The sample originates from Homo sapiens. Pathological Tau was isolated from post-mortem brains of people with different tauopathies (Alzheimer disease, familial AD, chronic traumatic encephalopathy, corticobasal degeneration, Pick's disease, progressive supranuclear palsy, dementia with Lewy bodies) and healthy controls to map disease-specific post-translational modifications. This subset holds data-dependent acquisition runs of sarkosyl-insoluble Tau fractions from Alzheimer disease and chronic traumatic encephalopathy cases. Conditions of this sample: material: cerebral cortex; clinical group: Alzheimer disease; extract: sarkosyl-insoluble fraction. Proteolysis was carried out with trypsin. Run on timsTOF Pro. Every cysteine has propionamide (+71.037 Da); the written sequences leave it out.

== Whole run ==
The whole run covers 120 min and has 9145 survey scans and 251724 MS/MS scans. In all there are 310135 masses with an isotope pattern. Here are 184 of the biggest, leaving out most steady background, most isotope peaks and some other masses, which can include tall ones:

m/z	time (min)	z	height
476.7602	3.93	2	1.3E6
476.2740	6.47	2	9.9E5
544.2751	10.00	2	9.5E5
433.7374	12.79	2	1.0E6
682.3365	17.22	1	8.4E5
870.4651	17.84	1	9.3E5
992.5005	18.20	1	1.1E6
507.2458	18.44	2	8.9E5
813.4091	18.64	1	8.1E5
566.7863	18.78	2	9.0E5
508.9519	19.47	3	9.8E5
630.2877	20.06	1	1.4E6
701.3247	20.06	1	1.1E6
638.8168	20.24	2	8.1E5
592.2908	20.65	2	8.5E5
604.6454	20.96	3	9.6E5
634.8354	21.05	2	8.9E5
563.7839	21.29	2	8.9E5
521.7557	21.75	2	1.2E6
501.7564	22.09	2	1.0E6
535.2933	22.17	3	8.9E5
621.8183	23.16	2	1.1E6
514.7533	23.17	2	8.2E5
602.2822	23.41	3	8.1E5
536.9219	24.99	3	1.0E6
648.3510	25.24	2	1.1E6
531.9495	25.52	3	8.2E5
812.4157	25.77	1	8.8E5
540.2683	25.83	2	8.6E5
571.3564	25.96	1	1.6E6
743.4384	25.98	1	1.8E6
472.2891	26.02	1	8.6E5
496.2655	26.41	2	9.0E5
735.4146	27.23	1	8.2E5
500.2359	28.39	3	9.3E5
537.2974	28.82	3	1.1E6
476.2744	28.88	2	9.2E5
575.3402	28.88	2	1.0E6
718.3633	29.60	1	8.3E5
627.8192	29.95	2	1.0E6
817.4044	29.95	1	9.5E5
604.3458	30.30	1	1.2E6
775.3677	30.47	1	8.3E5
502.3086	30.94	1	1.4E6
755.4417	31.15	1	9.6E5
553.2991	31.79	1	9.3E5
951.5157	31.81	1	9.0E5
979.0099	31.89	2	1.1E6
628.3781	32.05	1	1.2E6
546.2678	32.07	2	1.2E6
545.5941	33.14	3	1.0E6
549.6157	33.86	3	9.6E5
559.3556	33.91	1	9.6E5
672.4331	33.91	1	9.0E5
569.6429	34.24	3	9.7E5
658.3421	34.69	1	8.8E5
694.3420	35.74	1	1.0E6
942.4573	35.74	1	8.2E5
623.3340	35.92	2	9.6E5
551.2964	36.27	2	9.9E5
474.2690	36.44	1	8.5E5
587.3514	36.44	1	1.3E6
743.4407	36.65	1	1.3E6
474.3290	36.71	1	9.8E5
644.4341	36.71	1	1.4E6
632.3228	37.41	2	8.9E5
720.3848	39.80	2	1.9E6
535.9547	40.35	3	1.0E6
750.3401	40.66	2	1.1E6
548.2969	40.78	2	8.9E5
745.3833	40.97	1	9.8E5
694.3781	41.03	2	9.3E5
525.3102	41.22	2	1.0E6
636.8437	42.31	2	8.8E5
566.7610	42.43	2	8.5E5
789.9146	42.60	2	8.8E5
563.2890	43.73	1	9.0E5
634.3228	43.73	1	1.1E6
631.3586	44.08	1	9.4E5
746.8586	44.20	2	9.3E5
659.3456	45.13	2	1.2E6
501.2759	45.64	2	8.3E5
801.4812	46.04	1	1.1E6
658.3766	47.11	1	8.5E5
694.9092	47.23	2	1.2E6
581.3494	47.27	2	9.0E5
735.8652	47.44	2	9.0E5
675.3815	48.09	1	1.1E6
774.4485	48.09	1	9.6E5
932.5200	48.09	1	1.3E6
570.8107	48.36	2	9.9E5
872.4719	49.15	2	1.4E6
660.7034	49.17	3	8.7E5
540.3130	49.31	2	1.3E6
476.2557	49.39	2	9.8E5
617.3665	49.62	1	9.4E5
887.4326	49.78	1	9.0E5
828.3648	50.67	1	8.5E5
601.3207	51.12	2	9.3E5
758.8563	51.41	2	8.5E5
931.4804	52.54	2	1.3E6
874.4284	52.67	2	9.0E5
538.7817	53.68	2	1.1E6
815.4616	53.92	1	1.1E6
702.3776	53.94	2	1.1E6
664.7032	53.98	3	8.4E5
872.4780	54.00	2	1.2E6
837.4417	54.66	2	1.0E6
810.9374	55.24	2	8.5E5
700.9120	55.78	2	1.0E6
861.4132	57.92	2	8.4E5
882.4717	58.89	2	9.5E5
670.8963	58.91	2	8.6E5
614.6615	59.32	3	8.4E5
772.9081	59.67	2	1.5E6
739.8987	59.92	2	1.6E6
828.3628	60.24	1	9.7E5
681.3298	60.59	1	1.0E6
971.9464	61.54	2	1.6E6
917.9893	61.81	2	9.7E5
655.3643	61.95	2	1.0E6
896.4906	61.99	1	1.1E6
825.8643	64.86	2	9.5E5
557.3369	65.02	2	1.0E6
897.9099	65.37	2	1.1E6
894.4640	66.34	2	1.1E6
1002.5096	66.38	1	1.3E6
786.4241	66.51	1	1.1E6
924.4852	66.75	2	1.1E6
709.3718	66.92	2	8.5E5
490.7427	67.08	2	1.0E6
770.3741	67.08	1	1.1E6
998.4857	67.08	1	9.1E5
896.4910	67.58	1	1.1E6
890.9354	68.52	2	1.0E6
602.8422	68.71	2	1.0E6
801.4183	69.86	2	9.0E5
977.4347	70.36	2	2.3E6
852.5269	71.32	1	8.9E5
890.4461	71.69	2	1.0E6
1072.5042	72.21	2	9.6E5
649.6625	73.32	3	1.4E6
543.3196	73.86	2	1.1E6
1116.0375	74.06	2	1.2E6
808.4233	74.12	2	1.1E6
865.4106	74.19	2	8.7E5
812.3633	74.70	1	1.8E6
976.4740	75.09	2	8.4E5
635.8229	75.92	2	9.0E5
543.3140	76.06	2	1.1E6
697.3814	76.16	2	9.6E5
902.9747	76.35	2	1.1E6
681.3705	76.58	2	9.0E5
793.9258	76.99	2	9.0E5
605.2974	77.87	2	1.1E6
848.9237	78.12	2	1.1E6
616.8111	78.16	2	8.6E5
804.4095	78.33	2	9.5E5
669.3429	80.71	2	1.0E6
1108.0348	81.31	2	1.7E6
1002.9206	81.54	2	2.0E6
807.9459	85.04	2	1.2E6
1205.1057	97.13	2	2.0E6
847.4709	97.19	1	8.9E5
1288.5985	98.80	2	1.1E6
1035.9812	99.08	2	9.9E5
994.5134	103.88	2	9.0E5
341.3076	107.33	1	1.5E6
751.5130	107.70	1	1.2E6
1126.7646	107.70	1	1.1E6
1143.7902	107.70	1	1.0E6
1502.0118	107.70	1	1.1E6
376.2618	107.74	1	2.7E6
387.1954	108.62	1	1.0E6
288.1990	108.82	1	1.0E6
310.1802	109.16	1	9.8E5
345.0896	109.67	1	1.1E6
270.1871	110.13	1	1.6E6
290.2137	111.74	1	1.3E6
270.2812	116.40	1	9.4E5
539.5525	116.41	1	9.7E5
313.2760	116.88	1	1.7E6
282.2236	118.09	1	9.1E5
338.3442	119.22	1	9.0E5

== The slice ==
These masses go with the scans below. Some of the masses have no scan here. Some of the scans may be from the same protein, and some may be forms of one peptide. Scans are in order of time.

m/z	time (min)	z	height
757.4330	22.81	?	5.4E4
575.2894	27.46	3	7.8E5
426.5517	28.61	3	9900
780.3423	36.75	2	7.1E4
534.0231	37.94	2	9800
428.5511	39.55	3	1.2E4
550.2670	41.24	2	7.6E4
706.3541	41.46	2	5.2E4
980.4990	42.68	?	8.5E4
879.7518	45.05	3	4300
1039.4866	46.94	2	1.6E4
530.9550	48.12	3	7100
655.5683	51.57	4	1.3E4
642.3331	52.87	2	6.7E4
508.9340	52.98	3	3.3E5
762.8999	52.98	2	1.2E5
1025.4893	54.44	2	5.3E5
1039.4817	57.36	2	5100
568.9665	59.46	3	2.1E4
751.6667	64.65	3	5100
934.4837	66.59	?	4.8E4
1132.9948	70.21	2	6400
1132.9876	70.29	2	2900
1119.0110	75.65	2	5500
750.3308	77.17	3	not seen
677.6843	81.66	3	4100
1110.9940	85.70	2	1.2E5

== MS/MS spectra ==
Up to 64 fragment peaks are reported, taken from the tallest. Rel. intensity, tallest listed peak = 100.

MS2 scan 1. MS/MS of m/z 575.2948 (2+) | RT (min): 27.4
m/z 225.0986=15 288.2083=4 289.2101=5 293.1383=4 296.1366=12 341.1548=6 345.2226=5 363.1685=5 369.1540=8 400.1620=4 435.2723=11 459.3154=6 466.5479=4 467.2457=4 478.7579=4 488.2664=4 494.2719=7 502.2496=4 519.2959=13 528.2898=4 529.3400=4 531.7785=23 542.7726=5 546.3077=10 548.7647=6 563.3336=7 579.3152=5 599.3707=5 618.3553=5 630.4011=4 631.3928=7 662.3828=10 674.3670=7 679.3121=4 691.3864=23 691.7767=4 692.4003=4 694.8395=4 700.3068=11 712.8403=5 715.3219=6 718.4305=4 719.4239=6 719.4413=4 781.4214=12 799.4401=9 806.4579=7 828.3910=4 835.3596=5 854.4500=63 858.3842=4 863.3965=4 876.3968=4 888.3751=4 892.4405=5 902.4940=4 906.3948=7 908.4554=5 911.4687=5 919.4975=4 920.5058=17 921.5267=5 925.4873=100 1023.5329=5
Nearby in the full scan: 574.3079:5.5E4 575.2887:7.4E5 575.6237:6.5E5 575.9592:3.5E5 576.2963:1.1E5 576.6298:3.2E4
ID: SHAYQQFLR
P(correct): 99%
Peak assignments: y(7) = 925.4873, y(6) = 854.4500, y(8)++ = 531.7785, y(5) = 691.3864, b(2) = 225.0986, b(3) = 296.1366, y(3) = 435.2723, y(4)-NH3 = 546.3077, y(5)-NH3 = 674.3670, y(4) = 563.3336, b(6) = 715.3219, y(7)-NH3 = 908.4554, int AYQ = 363.1685, y(2) = 288.2083

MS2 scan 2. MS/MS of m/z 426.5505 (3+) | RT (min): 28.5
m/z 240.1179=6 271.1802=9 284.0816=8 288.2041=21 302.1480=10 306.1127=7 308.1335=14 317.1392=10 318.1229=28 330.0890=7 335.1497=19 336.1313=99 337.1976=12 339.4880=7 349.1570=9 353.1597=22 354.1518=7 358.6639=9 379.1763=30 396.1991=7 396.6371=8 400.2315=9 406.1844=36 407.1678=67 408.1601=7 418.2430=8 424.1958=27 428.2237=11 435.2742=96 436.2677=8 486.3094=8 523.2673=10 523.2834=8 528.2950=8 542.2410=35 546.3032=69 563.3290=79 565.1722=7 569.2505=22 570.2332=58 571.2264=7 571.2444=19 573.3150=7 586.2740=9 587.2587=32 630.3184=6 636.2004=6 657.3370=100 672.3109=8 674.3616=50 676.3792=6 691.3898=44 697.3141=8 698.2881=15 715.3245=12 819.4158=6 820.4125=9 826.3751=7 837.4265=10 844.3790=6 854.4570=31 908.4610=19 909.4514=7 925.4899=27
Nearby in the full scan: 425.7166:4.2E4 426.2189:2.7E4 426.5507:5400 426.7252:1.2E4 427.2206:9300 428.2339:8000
Against scan 1, the neutral mass is about 128.05 Da heavier. The peaks in common include that scan's y(2), y(3), y(4), y(5), y(6) and y(7). Shifted by that mass: scan 1's b(2) to 353.1597 (b(3) here), b(3) to 424.1958 (b(4) here).
ID: QSHAYQQFLR
P(correct): 99%
Peak assignments: b(3)-NH3 = 336.1313, y(3) = 435.2742, y(4) = 563.3290, y(4)-NH3 = 546.3032, b(4)-NH3 = 407.1678, b(5)-NH3 = 570.2332, y(5)-NH3 = 674.3616, y(5) = 691.3898, b(4)-H2O = 406.1844, b(5) = 587.2587, y(6) = 854.4570, y(7) = 925.4899, b(4) = 424.1958, b(3) = 353.1597, b(5)-H2O = 569.2505, y(2) = 288.2041, b(3)-H2O = 335.1497, y(7)-NH3 = 908.4610, b(6)-NH3 = 698.2881, b(6) = 715.3245, y(6)-NH3 = 837.4265, y(8)-NH3++ = 523.2673, y(2)-NH3 = 271.1802, b(6)-H2O++ = 349.1570, y(3)-NH3 = 418.2430, b(6)-H2O = 697.3141, a(4) = 396.1991

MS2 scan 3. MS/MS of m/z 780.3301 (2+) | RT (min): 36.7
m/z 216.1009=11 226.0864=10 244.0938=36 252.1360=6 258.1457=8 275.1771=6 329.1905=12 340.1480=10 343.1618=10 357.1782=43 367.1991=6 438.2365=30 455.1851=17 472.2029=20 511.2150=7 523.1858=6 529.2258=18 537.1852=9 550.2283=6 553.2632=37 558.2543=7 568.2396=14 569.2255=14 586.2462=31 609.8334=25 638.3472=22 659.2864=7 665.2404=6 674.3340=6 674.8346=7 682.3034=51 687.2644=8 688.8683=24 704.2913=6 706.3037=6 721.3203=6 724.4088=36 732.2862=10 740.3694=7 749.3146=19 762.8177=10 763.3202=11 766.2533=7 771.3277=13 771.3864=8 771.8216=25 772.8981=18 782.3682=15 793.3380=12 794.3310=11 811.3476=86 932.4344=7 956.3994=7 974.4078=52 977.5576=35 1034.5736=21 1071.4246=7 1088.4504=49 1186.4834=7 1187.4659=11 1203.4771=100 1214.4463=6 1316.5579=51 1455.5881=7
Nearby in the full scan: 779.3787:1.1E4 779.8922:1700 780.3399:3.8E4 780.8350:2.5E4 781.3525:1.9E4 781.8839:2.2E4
ID: NEIDNYEEDYQK
P(correct): 99%
Peak assignments: y(9) = 1203.4771, y(6) = 811.3476, y(7) = 974.4078, y(10) = 1316.5579, y(5) = 682.3034, y(8) = 1088.4504, b(3) = 357.1782, y(4) = 553.2632, b(2) = 244.0938, b(5) = 586.2462, y(3) = 438.2365, prec-NH3++ = 771.8216, b(4) = 472.2029, b(6) = 749.3146, b(5)-NH3 = 569.2255, b(5)-H2O = 568.2396, prec-H2O++ = 771.3277, y(6)-H2O = 793.3380, a(2) = 216.1009, b(6)-NH3 = 732.2862, int IDN = 343.1618, b(3)-NH3 = 340.1480, int YEED = 537.1852, y(2)-NH3 = 258.1457, a(5) = 558.2543, y(7)-H2O = 956.3994, y(8)-NH3 = 1071.4246

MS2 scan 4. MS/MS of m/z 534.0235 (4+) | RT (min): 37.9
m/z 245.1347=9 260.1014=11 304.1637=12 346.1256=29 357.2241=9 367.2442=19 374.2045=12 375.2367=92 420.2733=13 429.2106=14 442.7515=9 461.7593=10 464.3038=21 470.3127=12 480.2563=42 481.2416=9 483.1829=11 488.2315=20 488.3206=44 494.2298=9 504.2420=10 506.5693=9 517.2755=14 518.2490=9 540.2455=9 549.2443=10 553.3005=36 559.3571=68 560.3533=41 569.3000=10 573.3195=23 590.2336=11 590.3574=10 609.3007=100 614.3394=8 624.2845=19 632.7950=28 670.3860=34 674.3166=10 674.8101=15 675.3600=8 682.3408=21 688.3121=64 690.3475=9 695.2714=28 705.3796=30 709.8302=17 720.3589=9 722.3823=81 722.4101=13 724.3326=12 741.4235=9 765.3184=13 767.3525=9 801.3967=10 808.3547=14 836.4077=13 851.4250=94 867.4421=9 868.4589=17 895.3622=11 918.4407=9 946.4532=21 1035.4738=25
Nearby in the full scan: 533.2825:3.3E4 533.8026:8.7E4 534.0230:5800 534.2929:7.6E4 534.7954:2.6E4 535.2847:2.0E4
ID: EAEKLES[Dehydrated]EHPDQAQAILSR
P(correct): 10%
Other contenders: EAEKLE[Dehydrated]SEHPDQAQAILSR [10%]; EAEKLESE[Dehydrated]HPDQAQAILSR [5%]; something else [75%]
Positional isomers that this scan does not fully resolve.
Peak assignments, taking the likeliest candidate: y(3) = 375.2367, y(5) = 559.3571, b(12)++ = 688.3121, y(4) = 488.3206, b(5)-H2O = 553.3005, y(6)-NH3 = 670.3860, b(9) = 1035.4738, b(6)-H2O = 682.3408, b(11)++ = 624.2845, y(4)-H2O = 470.3127, int PDQAQ = 540.2455, y(3)-H2O = 357.2241, y(7)-NH3 = 741.4235, b(9)++ = 518.2490

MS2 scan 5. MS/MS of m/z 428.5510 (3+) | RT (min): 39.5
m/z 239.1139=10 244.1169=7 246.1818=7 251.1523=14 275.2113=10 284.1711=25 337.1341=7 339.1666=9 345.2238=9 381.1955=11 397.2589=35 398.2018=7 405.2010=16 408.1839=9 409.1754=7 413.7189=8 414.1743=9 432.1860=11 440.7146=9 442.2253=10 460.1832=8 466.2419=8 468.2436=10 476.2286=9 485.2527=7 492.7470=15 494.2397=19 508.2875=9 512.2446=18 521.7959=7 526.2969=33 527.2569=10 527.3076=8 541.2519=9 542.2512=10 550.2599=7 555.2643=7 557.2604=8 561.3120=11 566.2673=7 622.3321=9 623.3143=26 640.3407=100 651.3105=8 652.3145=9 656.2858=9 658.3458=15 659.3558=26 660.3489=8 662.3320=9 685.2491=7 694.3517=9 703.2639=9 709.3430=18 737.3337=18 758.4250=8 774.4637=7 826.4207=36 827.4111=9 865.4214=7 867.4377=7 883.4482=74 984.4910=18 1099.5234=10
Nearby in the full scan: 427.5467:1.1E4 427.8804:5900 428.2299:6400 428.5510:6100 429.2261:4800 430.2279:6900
ID: ALDTGWNELHK
P(correct): 99%
Peak assignments: y(5) = 640.3407, y(7) = 883.4482, y(6) = 826.4207, y(3) = 397.2589, y(4) = 526.2969, y(5)-NH3 = 623.3143, y(2) = 284.1711, int NELH = 494.2397, y(8) = 984.4910, y(6)-NH3++ = 405.2010, y(8)++ = 492.7470, int LH = 251.1523, y(7)++ = 442.2253, y(9) = 1099.5234, y(5)-H2O = 622.3321, y(9)-H2O++ = 541.2519, y(4)-H2O = 508.2875, y(6)++ = 413.7189, int DTGW = 460.1832, y(7)-H2O = 865.4214, y(9)++ = 550.2599

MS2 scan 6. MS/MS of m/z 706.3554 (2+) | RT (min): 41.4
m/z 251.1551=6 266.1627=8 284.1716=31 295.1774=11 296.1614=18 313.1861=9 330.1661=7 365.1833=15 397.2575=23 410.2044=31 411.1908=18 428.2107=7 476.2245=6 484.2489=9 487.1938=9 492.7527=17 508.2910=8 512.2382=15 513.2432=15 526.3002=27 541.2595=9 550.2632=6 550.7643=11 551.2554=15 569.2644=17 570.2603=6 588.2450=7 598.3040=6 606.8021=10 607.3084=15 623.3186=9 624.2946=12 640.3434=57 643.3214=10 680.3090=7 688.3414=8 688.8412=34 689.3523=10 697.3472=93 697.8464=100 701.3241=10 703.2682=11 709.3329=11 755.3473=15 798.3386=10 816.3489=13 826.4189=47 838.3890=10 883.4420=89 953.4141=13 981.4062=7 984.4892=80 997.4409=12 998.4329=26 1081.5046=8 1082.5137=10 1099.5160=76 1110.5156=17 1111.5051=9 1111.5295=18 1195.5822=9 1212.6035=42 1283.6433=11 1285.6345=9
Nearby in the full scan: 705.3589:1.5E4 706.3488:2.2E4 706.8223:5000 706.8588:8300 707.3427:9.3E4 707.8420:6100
Compared with scan 5, this peptide measures about 128.07 Da heavier. Recurring here: scan 5's y(4), y(5), y(6), y(7), y(8), y(8)++, y(9) and y(9)++.
ID: QALDTGWNELHK
P(correct): 99%
Peak assignments: prec-NH3++ = 697.8464, prec-H2O++ = 697.3472, y(7) = 883.4420, y(8) = 984.4892, y(9) = 1099.5160, y(5) = 640.3434, y(6) = 826.4189, y(10) = 1212.6035, y(2) = 284.1716, b(4)-H2O = 410.2044, y(4) = 526.3002, b(9)-NH3 = 998.4329, y(3) = 397.2575, b(3)-NH3 = 296.1614, b(4)-NH3 = 411.1908, y(8)++ = 492.7527, b(10)-H2O = 1110.5156, b(6)-NH3 = 569.2644, b(5)-NH3 = 512.2382, b(7)-NH3 = 755.3473, b(11)-H2O++ = 624.2946, b(9)-H2O = 997.4409, y(11) = 1283.6433, b(3)-H2O = 295.1774, y(9)-H2O iso1 = 1082.5137, y(10)++ = 606.8021, b(3) = 313.1861, int GWNE = 487.1938, b(10)-NH3 = 1111.5051, y(5)-NH3 = 623.3186, y(10)-NH3 = 1195.5822, y(9)-H2O++ = 541.2595, y(2)-H2O = 266.1627, y(9)-H2O = 1081.5046, y(4)-H2O = 508.2910, int LDT = 330.1661, b(4) = 428.2107, y(9)++ = 550.2632

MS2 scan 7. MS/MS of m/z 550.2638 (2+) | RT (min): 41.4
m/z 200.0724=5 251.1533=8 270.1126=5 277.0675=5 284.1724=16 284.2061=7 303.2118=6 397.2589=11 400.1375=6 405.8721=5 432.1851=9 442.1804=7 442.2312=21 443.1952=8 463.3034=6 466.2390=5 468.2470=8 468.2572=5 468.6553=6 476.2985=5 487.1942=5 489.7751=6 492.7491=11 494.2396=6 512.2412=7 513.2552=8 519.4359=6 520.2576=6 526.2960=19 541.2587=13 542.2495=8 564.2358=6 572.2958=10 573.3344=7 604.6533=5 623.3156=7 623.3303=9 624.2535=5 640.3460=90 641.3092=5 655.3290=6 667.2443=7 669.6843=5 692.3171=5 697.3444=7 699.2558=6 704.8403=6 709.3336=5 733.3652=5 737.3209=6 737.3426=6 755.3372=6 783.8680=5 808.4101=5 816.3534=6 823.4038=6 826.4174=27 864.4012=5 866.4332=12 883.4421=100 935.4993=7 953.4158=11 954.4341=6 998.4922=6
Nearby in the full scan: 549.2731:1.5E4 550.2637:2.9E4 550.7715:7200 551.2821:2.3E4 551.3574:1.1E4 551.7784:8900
Relative to scan 5, this peptide measures about 184.12 Da lighter. Recurring here: scan 5's y(2), y(3), y(4), y(5), y(6), y(7), y(7)++ and y(8)++.
ID: DTGWNELHK
P(correct): 99%
Peak assignments: y(7) = 883.4421, y(5) = 640.3460, y(6) = 826.4174, y(7)++ = 442.2312, y(4) = 526.2960, y(2) = 284.1724, prec-H2O++ = 541.2587, y(8)++ = 492.7491, b(8) = 953.4158, y(3) = 397.2589, b(4)-H2O = 442.1804, y(5)-NH3 = 623.3156, int NELH = 494.2396, b(7) = 816.3534, int GWNE = 487.1942, y(6)-H2O = 808.4101

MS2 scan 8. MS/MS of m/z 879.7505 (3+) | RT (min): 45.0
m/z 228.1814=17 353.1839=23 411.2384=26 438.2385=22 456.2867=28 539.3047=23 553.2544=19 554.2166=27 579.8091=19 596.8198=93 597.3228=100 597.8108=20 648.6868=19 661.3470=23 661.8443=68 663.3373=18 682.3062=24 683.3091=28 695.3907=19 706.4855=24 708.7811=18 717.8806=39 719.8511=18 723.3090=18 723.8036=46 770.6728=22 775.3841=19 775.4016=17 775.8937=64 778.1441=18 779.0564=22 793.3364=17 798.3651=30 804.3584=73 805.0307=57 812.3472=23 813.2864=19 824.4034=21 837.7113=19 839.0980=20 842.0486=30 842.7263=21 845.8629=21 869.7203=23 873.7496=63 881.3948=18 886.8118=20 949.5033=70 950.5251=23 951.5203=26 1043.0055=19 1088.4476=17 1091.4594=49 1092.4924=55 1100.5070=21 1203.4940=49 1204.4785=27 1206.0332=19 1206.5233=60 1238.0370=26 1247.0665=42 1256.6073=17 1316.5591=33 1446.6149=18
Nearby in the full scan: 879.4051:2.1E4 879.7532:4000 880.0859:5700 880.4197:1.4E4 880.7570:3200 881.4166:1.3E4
Relative to scan 3, the neutral mass is about 1077.58 Da heavier. Shared peaks include that scan's y(3), y(4), y(5), y(8), y(9) and y(10).
ID: LLTQHENIKN[Deamidated]EIDNYEEDYQK
P(correct): 95%
Peak assignments: b(10)++ iso1 = 597.3228, b(10)++ = 596.8198, y(19)+++ = 804.3584, b(8) = 949.5033, prec-H2O+++ = 873.7496, y(9) = 1203.4940, b(12)++ = 717.8806, y(10) = 1316.5591, b(4) = 456.2867, y(5) = 682.3062, b(9)++ = 539.3047, b(6)-NH3++ = 353.1839, b(11)++ = 661.3470, y(3) = 438.2385, y(18)+++ = 770.6728, b(18)++ = 1100.5070, b(17)++ = 1043.0055, y(4) = 553.2544, y(19)++ = 1206.0332, y(11)++ = 723.3090, b(13)++ = 775.4016, y(8) = 1088.4476, y(6)-H2O = 793.3364

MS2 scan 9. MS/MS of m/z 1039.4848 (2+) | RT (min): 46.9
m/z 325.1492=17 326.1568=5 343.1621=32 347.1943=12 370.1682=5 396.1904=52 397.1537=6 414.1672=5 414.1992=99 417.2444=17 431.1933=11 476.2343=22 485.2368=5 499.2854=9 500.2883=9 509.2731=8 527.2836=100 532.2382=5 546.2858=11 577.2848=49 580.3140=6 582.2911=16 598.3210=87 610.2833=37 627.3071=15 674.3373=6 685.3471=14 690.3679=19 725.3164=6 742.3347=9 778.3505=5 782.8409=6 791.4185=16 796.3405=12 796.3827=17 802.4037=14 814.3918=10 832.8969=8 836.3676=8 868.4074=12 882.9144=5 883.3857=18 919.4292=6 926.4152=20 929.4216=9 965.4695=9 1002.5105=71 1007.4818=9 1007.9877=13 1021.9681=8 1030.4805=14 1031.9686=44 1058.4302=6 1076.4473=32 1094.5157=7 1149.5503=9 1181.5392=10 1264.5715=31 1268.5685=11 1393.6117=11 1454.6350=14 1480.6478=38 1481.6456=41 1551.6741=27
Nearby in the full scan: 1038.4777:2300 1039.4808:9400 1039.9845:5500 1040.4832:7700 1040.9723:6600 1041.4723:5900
ID: no confident match

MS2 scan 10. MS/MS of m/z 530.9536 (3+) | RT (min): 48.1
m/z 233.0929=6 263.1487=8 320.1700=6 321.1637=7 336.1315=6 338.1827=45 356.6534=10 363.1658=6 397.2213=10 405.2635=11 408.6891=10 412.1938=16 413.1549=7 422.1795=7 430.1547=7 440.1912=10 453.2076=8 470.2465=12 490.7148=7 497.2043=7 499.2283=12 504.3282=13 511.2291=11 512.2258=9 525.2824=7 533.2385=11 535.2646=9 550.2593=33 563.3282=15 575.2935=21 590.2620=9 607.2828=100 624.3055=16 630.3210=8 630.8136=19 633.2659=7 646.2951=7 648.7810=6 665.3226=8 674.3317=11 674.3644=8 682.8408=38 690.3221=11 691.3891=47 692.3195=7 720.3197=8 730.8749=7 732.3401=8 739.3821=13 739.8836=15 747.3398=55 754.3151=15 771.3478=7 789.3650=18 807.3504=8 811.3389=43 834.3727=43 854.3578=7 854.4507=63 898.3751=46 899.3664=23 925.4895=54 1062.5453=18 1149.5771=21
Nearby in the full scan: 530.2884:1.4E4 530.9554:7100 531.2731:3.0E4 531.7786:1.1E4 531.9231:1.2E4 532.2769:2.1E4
Against scan 2, this peptide measures about 313.21 Da heavier. The peaks in common include scan 2's y(4), y(5), y(6) and y(7).
ID: LLSQSHAYQQFLR
P(correct): 99%
Peak assignments: y(6) = 854.4507, y(7) = 925.4895, y(5) = 691.3891, y(11)++ = 682.8408, y(9)++ = 575.2935, y(9) = 1149.5771, y(10)-NH3++ = 630.8136, y(8) = 1062.5453, y(12)++ iso1 = 739.8836, y(4) = 563.3282, y(12)++ = 739.3821, y(11)-NH3++ = 674.3317, int SQSH = 440.1912, y(10)-H2O++ = 630.3210, y(5)-NH3 = 674.3644, y(12)-NH3++ = 730.8749, prec-NH3+++ = 525.2824, int AYQ = 363.1658

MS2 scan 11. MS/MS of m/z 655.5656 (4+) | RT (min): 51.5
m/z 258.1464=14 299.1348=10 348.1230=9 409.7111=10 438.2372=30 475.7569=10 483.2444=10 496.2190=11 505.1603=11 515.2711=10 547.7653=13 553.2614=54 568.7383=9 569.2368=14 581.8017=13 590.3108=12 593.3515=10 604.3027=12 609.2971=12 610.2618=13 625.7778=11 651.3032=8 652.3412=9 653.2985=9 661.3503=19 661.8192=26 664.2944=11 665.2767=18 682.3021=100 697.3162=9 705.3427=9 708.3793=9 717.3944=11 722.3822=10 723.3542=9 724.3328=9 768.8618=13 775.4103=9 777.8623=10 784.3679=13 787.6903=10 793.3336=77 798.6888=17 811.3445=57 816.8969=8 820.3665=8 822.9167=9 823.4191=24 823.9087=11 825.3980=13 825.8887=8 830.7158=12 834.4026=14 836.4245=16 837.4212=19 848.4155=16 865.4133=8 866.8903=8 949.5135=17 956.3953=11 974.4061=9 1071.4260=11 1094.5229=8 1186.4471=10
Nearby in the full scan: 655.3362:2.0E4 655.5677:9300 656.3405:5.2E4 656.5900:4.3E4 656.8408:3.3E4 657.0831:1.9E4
Compared with scan 8, the neutral mass is about 18.00 Da lighter. Shared peaks include that scan's b(8), y(3), y(4) and y(5).
ID: LLTQHENIKNEIDN[Ammonia-loss]YEEDYQK
P(correct): 60%
Other contenders: LLTQHENIKN[Ammonia-loss]EIDNYEEDYQK [10%]; something else [30%]
Positional isomers that this scan does not fully resolve.
Peak assignments, taking the likeliest candidate: y(5) = 682.3021, y(6)-H2O = 793.3336, y(6) = 811.3445, y(4) = 553.2614, y(3) = 438.2372, b(14)++ = 823.4191, y(5)-NH3 = 665.2767, b(8) = 949.5135, b(7) = 836.4245, y(2)-NH3 = 258.1464, y(8) = 1071.4260, y(5)-H2O = 664.2944, b(12)++ = 717.3944, y(7)-H2O = 956.3953, b(6) = 722.3822, b(7)-H2O++ = 409.7111, y(9) = 1186.4471, b(5) = 593.3515, b(11)-NH3++ = 652.3412, y(7) = 974.4061, b(6)-NH3 = 705.3427, b(12)-H2O++ = 708.3793, prec-NH3++++ = 651.3032

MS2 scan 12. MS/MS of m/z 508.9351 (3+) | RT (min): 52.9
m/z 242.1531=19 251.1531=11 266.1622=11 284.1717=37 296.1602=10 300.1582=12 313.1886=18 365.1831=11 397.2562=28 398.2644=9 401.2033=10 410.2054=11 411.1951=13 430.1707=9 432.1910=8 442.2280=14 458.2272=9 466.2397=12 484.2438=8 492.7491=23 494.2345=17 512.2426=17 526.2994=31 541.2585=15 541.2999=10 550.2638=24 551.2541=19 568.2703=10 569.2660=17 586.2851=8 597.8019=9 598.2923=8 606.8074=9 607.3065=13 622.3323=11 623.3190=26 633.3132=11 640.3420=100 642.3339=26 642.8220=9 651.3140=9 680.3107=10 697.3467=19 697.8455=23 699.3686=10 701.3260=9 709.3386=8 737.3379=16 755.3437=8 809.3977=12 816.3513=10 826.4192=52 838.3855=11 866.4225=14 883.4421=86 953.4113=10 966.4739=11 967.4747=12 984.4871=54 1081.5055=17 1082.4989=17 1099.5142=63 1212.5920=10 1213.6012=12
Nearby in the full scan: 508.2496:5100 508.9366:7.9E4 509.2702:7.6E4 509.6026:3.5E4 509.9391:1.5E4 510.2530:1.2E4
Compared with scan 6, this peptide measures about 113.09 Da heavier. The peaks in common include scan 6's y(6), y(7), y(8), y(8)++, y(9), y(9)++, y(10) and y(10)++. Shifted by that mass: scan 6's b(4) to 541.2999 (b(5) here).
ID: LQALDTGWNELHK
P(correct): 99%
Peak assignments: y(5) = 640.3420, y(7) = 883.4421, y(9) = 1099.5142, y(8) = 984.4871, y(6) = 826.4192, y(2) = 284.1717, y(4) = 526.2994, y(3) = 397.2562, y(5)-NH3 = 623.3190, y(9)++ = 550.2638, y(8)++ = 492.7491, y(12)-NH3++ = 697.8455, b(2) = 242.1531, y(12)-H2O++ = 697.3467, b(3) = 313.1886, y(9)-NH3 = 1082.4989, y(9)-H2O = 1081.5055, int NELH = 494.2345, y(9)-H2O++ = 541.2585, y(7)-NH3 = 866.4225, y(7)++ = 442.2280, y(10)++ iso1 = 607.3065, y(10) iso1 = 1213.6012, int ALD = 300.1582, y(6)-NH3 = 809.3977, y(8)-NH3 = 967.4747, y(8)-H2O = 966.4739, y(5)-H2O = 622.3323, y(11)-H2O++ = 633.3132, y(2)-H2O = 266.1622, b(3)-NH3 = 296.1602, y(10) = 1212.5920, int ALDT = 401.2033, b(5) = 541.2999, b(7) = 699.3686, y(10)-H2O++ = 597.8019, y(10)++ = 606.8074, int WNE = 430.1707, y(10)-NH3++ = 598.2923, y(8)-NH3++ = 484.2438

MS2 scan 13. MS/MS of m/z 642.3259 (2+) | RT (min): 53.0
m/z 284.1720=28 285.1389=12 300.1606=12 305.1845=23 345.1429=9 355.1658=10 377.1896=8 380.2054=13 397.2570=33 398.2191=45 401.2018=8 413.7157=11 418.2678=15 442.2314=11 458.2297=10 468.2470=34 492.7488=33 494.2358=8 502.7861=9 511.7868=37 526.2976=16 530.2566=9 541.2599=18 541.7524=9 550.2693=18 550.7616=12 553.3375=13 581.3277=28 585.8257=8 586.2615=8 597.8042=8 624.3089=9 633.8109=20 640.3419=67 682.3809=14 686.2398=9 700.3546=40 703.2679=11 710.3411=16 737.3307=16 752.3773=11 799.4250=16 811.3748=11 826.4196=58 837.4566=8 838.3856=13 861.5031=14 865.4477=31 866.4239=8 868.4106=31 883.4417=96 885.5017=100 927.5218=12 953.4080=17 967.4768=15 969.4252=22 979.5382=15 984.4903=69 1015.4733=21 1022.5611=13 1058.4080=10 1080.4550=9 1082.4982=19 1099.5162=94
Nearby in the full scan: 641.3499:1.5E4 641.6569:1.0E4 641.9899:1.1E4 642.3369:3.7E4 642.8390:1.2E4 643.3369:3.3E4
Same neutral mass as scan 5, at another charge, but 13 min later. Recurring here: that scan's y(6), y(6)++, y(7), y(7)++, y(8), y(8)++, y(9) and y(9)++.
ID: ALDTGWNELHK
P(correct): 99%
Peak assignments: y(7) = 883.4417, y(9) = 1099.5162, y(8) = 984.4903, y(5) = 640.3419, y(6) = 826.4196, y(3) = 397.2570, y(8)++ = 492.7488, y(2) = 284.1720, prec-NH3++ = 633.8109, y(9)-NH3 = 1082.4982, y(9)++ = 550.2693, y(9)-H2O++ = 541.2599, y(4) = 526.2976, y(8)-NH3 = 967.4768, b(3) = 300.1606, y(7)++ = 442.2314, y(6)++ = 413.7157, b(5) = 458.2297, y(9)-NH3++ = 541.7524, int NELH = 494.2358, y(10)-H2O++ = 597.8042, y(7)-NH3 = 866.4239, b(4) = 401.2018

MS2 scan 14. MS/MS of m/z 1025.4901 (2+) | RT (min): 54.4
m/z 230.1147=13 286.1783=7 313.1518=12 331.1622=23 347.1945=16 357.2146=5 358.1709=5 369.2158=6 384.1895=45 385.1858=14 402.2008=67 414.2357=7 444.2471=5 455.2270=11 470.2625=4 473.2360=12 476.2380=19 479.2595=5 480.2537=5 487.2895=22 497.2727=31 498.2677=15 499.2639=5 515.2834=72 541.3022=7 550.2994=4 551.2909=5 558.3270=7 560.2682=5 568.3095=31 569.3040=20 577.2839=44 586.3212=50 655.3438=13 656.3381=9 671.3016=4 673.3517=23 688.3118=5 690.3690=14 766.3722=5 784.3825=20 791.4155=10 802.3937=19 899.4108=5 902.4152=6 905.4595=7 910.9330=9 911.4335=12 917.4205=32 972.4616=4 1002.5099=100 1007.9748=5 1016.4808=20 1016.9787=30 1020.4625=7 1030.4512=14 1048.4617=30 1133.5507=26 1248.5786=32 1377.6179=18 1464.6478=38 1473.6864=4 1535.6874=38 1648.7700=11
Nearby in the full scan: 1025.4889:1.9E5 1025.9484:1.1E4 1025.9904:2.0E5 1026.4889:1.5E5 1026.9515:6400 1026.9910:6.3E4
ID: TQTAIASEDMPNTLTEAEK
P(correct): 99%
Peak assignments: y(9) = 1002.5099, b(5) = 515.2834, b(4) = 402.2008, b(6) = 586.3212, b(4)-H2O = 384.1895, y(5) = 577.2839, y(14) = 1535.6874, y(13) = 1464.6478, b(9) = 917.4205, y(11) = 1248.5786, b(5)-H2O = 497.2727, b(6)-H2O = 568.3095, b(10) = 1048.4617, prec-NH3++ = 1016.9787, y(10) = 1133.5507, b(7) = 673.3517, b(3) = 331.1622, a(5) = 487.2895, prec-H2O++ = 1016.4808, b(8)-H2O = 784.3825, b(8) = 802.3937, y(4) = 476.2380, y(12) = 1377.6179, y(3) = 347.1945, y(6) = 690.3690, b(10)-H2O = 1030.4512, b(7)-H2O = 655.3438, b(2) = 230.1147, b(3)-H2O = 313.1518, y(17)++ iso1 = 911.4335, y(15) = 1648.7700, y(7) = 791.4155, y(17)++ = 910.9330, int QTAI = 414.2357, a(6) = 558.3270, y(8) = 905.4595, int TAI = 286.1783, a(10) = 1020.4625, y(17)-NH3++ = 902.4152, int TAIA = 357.2146, b(9)-H2O = 899.4108, b(14) = 1473.6864

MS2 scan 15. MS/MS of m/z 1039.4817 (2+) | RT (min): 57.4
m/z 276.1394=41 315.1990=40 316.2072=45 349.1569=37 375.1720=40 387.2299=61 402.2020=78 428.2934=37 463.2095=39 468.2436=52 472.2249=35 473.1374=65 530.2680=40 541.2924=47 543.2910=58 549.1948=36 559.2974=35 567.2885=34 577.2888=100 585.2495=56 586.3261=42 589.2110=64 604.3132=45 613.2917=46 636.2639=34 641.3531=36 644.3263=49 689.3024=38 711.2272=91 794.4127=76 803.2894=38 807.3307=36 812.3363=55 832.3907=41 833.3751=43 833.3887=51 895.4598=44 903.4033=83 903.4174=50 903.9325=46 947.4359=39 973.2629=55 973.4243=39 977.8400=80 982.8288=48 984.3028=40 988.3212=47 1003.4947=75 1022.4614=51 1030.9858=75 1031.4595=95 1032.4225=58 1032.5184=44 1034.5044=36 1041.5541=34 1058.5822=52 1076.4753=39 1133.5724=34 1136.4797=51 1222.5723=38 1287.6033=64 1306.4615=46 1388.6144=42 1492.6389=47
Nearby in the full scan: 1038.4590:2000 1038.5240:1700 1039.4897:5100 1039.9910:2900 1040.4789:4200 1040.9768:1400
ID: unidentified

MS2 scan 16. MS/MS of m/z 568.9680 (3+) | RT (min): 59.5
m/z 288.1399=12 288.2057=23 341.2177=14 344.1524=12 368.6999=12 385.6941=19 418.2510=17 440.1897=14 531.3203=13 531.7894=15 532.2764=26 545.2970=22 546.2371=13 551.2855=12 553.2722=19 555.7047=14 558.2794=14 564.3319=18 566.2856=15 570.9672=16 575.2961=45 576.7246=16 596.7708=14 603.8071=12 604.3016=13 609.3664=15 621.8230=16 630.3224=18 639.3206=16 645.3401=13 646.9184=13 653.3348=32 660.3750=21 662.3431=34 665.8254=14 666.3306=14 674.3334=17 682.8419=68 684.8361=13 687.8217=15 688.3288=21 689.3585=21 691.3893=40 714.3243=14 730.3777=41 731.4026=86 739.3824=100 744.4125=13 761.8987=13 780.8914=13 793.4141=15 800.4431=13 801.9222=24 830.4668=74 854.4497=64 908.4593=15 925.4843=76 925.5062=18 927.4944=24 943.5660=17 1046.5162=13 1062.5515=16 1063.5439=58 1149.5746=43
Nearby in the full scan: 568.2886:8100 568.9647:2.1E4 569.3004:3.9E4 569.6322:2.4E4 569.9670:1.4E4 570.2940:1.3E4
Relative to scan 10, the neutral mass is about 114.04 Da heavier. Recurring here: scan 10's y(5), y(6), y(7), y(8), y(9), y(9)++, y(11)++ and y(12)++.
ID: NLLSQSHAYQQFLR
P(correct): 99%
Peak assignments: y(12)++ = 739.3824, y(7) = 925.4843, y(11)++ = 682.8419, y(6) = 854.4497, y(9)++ = 575.2961, y(9) = 1149.5746, y(12)-H2O++ = 730.3777, y(5) = 691.3893, y(2) = 288.2057, y(10)-H2O++ = 630.3224, y(11)-NH3++ = 674.3334, y(3)-NH3 = 418.2510, y(8) = 1062.5515, y(10)++ = 639.3206, y(9)-H2O++ = 566.2856, y(7)-NH3 = 908.4593, b(3) = 341.2177, int SQSH = 440.1897

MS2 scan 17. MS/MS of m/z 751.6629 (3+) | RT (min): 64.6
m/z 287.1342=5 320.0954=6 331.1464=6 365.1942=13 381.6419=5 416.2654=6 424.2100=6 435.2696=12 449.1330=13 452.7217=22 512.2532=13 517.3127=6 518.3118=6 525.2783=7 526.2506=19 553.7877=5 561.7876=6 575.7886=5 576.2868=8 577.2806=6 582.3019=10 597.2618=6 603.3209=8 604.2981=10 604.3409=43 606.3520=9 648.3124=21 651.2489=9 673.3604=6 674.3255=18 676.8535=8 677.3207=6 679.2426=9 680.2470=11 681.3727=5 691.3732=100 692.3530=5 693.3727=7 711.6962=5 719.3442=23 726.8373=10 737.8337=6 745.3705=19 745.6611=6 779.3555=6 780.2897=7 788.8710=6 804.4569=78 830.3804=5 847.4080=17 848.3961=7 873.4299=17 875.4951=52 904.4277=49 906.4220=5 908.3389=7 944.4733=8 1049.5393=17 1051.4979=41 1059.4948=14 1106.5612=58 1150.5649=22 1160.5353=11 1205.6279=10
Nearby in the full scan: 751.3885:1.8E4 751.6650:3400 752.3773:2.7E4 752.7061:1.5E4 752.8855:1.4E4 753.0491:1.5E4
ID: DM[Oxidation]GEMVTQGQTDAQYM[Oxidation]FLR
P(correct): 85%
Other contenders: something else [15%]
Peak assignments: y(5) = 745.3705, y(6) = 873.4299, y(8) = 1059.4948, b(4) = 449.1330, y(3) = 435.2696, y(9) = 1160.5353, y(4) = 582.3019, b(6) = 679.2426, a(6) = 651.2489, y(7) = 944.4733, b(7) = 780.2897, b(8) = 908.3389, b(3) = 320.0954, y(4)-CH4SO = 518.3118, y(13)-NH3++ = 779.3555, prec-H2O+++ = 745.6611, y(5)-CH4SO = 681.3727

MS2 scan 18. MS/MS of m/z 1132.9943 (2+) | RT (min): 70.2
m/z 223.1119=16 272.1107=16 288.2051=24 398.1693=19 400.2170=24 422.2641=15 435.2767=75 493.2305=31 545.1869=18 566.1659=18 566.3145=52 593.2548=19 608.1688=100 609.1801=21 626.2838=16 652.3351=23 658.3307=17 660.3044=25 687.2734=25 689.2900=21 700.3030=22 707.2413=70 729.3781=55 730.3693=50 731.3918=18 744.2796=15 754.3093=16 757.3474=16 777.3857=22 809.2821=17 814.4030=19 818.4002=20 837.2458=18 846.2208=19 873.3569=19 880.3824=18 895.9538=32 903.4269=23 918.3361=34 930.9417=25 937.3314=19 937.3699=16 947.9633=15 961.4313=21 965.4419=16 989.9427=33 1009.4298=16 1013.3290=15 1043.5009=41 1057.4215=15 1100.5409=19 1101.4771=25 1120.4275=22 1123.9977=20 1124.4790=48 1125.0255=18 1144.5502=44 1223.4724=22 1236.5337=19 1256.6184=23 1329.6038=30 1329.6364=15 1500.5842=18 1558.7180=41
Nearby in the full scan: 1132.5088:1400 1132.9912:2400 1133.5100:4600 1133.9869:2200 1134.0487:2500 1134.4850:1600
ID: [Formyl]-DMGEM[Oxidation]VTQGQTDAQYMFLR
P(correct): 50%
Other contenders: [Formyl]-DM[Oxidation]GEMVTQGQTDAQYMFLR [35%]
Positional isomers that this scan does not fully resolve.
Peak assignments, taking the likeliest candidate: b(5) = 608.1688, y(3) = 435.2767, b(6) = 707.2413, y(5) = 729.3781, y(4) = 566.3145, prec-NH3++ = 1124.4790, y(9) = 1144.5502, y(8) = 1043.5009, y(13) = 1558.7180, b(8)-H2O = 918.3361, y(2) = 288.2051, prec-H2O++ = 1123.9977, y(11) = 1329.6364

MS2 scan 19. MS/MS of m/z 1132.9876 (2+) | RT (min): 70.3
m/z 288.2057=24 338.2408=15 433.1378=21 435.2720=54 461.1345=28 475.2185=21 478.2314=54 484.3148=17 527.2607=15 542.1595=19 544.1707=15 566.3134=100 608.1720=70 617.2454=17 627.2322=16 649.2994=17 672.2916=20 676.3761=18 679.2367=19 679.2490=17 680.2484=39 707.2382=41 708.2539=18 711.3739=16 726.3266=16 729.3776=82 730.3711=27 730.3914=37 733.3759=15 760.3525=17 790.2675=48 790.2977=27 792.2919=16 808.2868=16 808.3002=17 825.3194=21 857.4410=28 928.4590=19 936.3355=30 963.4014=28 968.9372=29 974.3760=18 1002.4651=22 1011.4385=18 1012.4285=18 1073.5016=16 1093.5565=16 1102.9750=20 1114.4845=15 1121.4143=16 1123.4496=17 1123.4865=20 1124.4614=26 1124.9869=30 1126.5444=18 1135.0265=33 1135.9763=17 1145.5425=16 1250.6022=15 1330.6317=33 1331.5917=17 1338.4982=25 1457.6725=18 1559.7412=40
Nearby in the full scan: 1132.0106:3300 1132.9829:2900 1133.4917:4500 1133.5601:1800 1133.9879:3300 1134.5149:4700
ID: [Formyl]-DMGEM[Oxidation]VTQGQTDAQYMFLR
P(correct): 90%
Peak assignments: y(4) = 566.3134, y(5) = 729.3776, b(5) = 608.1720, y(3) = 435.2720, b(7)-H2O = 790.2675, b(6) = 707.2382, b(8) = 936.3355, y(6) = 857.4410, b(4) = 461.1345, prec-NH3++ = 1124.4614, y(2) = 288.2057, a(4) = 433.1378, y(7) = 928.4590, y(9)-H2O = 1126.5444, y(12) = 1457.6725, b(7) = 808.2868, b(10) = 1121.4143, b(5)-CH4SO = 544.1707

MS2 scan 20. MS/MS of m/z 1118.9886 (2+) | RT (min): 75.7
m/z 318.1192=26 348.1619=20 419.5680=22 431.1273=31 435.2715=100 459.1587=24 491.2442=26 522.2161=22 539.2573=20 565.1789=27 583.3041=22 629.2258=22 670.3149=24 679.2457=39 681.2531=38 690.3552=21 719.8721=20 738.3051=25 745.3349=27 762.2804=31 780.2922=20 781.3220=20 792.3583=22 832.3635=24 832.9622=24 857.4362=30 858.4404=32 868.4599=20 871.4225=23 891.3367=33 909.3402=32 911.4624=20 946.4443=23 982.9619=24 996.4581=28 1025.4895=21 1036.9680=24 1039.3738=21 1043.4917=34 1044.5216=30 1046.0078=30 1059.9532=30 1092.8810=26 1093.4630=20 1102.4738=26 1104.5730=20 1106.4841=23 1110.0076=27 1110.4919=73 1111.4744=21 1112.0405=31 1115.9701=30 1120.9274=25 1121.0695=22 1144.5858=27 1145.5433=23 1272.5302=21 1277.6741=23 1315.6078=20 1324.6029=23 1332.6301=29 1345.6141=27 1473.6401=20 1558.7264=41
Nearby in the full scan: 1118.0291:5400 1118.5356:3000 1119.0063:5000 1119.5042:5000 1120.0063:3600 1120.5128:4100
ID: DMGEM[Oxidation]VTQGQTDAQYMFLR
P(correct): 45%
Other contenders: DM[Oxidation]GEMVTQGQTDAQYMFLR [45%]
Positional isomers that this scan does not fully resolve.
Peak assignments, taking the likeliest candidate: y(3) = 435.2715, y(13) = 1558.7264, b(6) = 679.2457, y(8) = 1043.4917, b(8)-NH3 = 891.3367, y(6) iso1 = 858.4404, b(7)-H2O = 762.2804, y(6) = 857.4362, y(8)-H2O = 1025.4895, int M[Oxidation]VT = 348.1619, b(7) = 780.2922

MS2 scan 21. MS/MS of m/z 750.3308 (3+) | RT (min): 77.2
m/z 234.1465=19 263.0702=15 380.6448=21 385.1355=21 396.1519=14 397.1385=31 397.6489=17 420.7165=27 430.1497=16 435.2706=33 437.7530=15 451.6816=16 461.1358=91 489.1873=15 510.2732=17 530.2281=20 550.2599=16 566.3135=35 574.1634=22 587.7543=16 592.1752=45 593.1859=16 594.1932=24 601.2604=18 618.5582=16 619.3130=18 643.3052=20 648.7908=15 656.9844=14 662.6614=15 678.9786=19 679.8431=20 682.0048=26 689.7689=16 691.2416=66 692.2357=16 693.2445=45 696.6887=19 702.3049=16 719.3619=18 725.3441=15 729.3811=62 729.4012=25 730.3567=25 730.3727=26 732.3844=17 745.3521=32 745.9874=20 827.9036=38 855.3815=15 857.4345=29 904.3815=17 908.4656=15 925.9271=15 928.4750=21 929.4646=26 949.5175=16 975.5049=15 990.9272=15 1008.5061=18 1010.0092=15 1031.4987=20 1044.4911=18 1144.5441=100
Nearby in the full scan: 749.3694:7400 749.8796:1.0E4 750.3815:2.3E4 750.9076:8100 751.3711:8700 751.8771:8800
Compared with scan 19, this peptide measures about 15.99 Da lighter. Shared peaks include scan 19's b(4), y(3), y(4), y(5), y(6) and y(7). Shifted by that mass: scan 19's b(5) to 592.1752, b(6) to 691.2416.
ID: [Formyl]-DMGEMVTQGQTDAQYMFLR
P(correct): 90%
Peak assignments: y(9) = 1144.5441, b(4) = 461.1358, b(6) = 691.2416, y(5) = 729.3811, b(5) = 592.1752, y(4) = 566.3135, y(3) = 435.2706, y(6) = 857.4345, b(5)-H2O = 574.1634, y(7) = 928.4750, y(18)-H2O++ = 1044.4911

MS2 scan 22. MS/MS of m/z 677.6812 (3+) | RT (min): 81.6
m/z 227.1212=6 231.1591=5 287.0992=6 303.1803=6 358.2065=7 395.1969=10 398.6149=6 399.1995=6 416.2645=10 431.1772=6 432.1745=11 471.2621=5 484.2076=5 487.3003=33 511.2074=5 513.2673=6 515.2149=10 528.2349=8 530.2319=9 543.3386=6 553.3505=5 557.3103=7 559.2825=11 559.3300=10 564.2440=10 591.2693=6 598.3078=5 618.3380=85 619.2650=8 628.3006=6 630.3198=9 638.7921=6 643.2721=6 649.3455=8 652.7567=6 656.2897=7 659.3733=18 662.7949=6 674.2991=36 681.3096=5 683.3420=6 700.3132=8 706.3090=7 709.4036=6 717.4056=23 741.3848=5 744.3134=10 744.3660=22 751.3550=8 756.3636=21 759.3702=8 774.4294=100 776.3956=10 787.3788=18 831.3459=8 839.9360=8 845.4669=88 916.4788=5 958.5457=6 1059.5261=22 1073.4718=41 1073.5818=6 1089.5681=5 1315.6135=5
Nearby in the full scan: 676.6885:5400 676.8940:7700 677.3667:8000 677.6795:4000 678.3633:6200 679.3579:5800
ID: IESTQDLGNDLAGVMALQR
P(correct): 99%
Peak assignments: y(7) = 774.4294, y(8) = 845.4669, y(5) = 618.3380, b(10) = 1073.4718, b(6) = 674.2991, y(4) = 487.3003, y(6) = 717.4056, b(7) = 787.3788, b(5) = 559.2825, int STQD = 432.1745, y(3) = 416.2645, b(6)-H2O = 656.2897, int GND = 287.0992, y(2) = 303.1803, y(10) = 1073.5818, y(9) = 958.5457, y(9)-NH3++ = 471.2621

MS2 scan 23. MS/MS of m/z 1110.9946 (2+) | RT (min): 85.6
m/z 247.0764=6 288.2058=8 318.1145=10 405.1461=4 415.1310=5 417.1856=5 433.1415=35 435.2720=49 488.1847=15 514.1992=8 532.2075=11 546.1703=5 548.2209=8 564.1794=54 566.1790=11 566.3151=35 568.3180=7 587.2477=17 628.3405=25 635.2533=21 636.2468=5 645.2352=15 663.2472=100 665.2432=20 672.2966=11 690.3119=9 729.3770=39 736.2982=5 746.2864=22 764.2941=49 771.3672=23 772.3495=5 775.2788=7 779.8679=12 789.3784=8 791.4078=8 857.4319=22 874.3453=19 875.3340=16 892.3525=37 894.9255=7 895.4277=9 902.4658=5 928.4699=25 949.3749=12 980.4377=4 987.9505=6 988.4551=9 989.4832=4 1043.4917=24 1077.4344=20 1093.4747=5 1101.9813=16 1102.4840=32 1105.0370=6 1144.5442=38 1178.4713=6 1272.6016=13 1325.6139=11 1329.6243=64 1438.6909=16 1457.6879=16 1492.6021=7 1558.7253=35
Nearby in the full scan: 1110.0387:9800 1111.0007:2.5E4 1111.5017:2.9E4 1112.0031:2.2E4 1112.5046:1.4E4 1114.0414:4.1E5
Against scan 21, the neutral mass is about 28.00 Da lighter. The peaks in common include that scan's y(3), y(4), y(5), y(6), y(7) and y(9). Shifted by that mass: scan 21's b(4) to 433.1415, b(5) to 564.1794, b(6) to 663.2472.
ID: DMGEMVTQGQTDAQYMFLR
P(correct): 99%
Peak assignments: b(6) = 663.2472, y(11) = 1329.6243, b(5) = 564.1794, b(7) = 764.2941, y(3) = 435.2720, y(5) = 729.3770, y(9) = 1144.5442, b(8) = 892.3525, y(4) = 566.3151, b(4) = 433.1415, y(13) = 1558.7253, prec-NH3++ = 1102.4840, y(7) = 928.4699, y(8) = 1043.4917, b(7)-H2O = 746.2864, y(6) = 857.4319, a(6) = 635.2533, b(10) = 1077.4344, b(8)-H2O = 874.3453, b(8)-NH3 = 875.3340, prec-H2O++ = 1101.9813, y(12) = 1457.6879, b(6)-H2O = 645.2352, y(10) = 1272.6016, b(9) = 949.3749, y(13)++ = 779.8679, y(15)++ iso1 = 895.4277, y(17)++ iso1 = 988.4551, y(2) = 288.2058, y(15)++ = 894.9255, b(14) = 1492.6021, b(11) = 1178.4713, y(17)++ = 987.9505, b(2) = 247.0764, b(4)-H2O = 415.1310, a(7) = 736.2982, b(5)-H2O = 546.1703, a(4) = 405.1461

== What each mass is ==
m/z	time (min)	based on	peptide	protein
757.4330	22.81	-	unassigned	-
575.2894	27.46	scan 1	SHAYQQFLR	SPTBN1
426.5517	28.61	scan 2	QSHAYQQFLR	SPTBN1
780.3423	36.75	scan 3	NEIDNYEEDYQK	SPTBN1
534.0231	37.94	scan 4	EAEKLES[Dehydrated]EHPDQAQAILSR (only a guess)	SPTBN1, if the peptide is right
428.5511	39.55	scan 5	ALDTGWNELHK	SPTBN1
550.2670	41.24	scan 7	DTGWNELHK	SPTBN1
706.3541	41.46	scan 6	QALDTGWNELHK	SPTBN1
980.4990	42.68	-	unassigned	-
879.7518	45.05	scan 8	LLTQHENIKN[Deamidated]EIDNYEEDYQK	SPTBN1
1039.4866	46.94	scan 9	unassigned	-
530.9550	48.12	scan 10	LLSQSHAYQQFLR	SPTBN1
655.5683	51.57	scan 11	LLTQHENIKNEIDN[Ammonia-loss]YEEDYQK (uncertain)	SPTBN1, if the peptide is right
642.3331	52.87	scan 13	ALDTGWNELHK	SPTBN1
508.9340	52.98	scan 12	LQALDTGWNELHK	SPTBN1
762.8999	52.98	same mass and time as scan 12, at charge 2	LQALDTGWNELHK	SPTBN1
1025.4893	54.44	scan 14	TQTAIASEDMPNTLTEAEK	SPTBN1
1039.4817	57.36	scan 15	unassigned	-
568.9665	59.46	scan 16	NLLSQSHAYQQFLR	SPTBN1
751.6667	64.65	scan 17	DM[Oxidation]GEMVTQGQTDAQYM[Oxidation]FLR	SPTBN1
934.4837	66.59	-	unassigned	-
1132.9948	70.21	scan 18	[Formyl]-DMGEM[Oxidation]VTQGQTDAQYMFLR (site uncertain)	SPTBN1
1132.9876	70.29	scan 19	[Formyl]-DMGEM[Oxidation]VTQGQTDAQYMFLR	SPTBN1
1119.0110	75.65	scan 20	DMGEM[Oxidation]VTQGQTDAQYMFLR (site uncertain)	SPTBN1
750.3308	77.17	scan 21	[Formyl]-DMGEMVTQGQTDAQYMFLR	SPTBN1
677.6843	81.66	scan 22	IESTQDLGNDLAGVMALQR	SPTBN1
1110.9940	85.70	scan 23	DMGEMVTQGQTDAQYMFLR	SPTBN1

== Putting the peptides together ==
- Scans 1, 2, 3, 5, 6, 7, 8, 10, 12, 13, 14, 16, 17, 18, 19, 20, 21, 22 and 23: 13 peptides of Spectrin beta chain, non-erythrocytic 1 (SPTBN1, Q01082). These scans cover residues 978-996, 1081-1120, 1123-1141, 1144-1156 and 1163-1176 of its 2364 residues. Scans 4 and 11 may belong here too.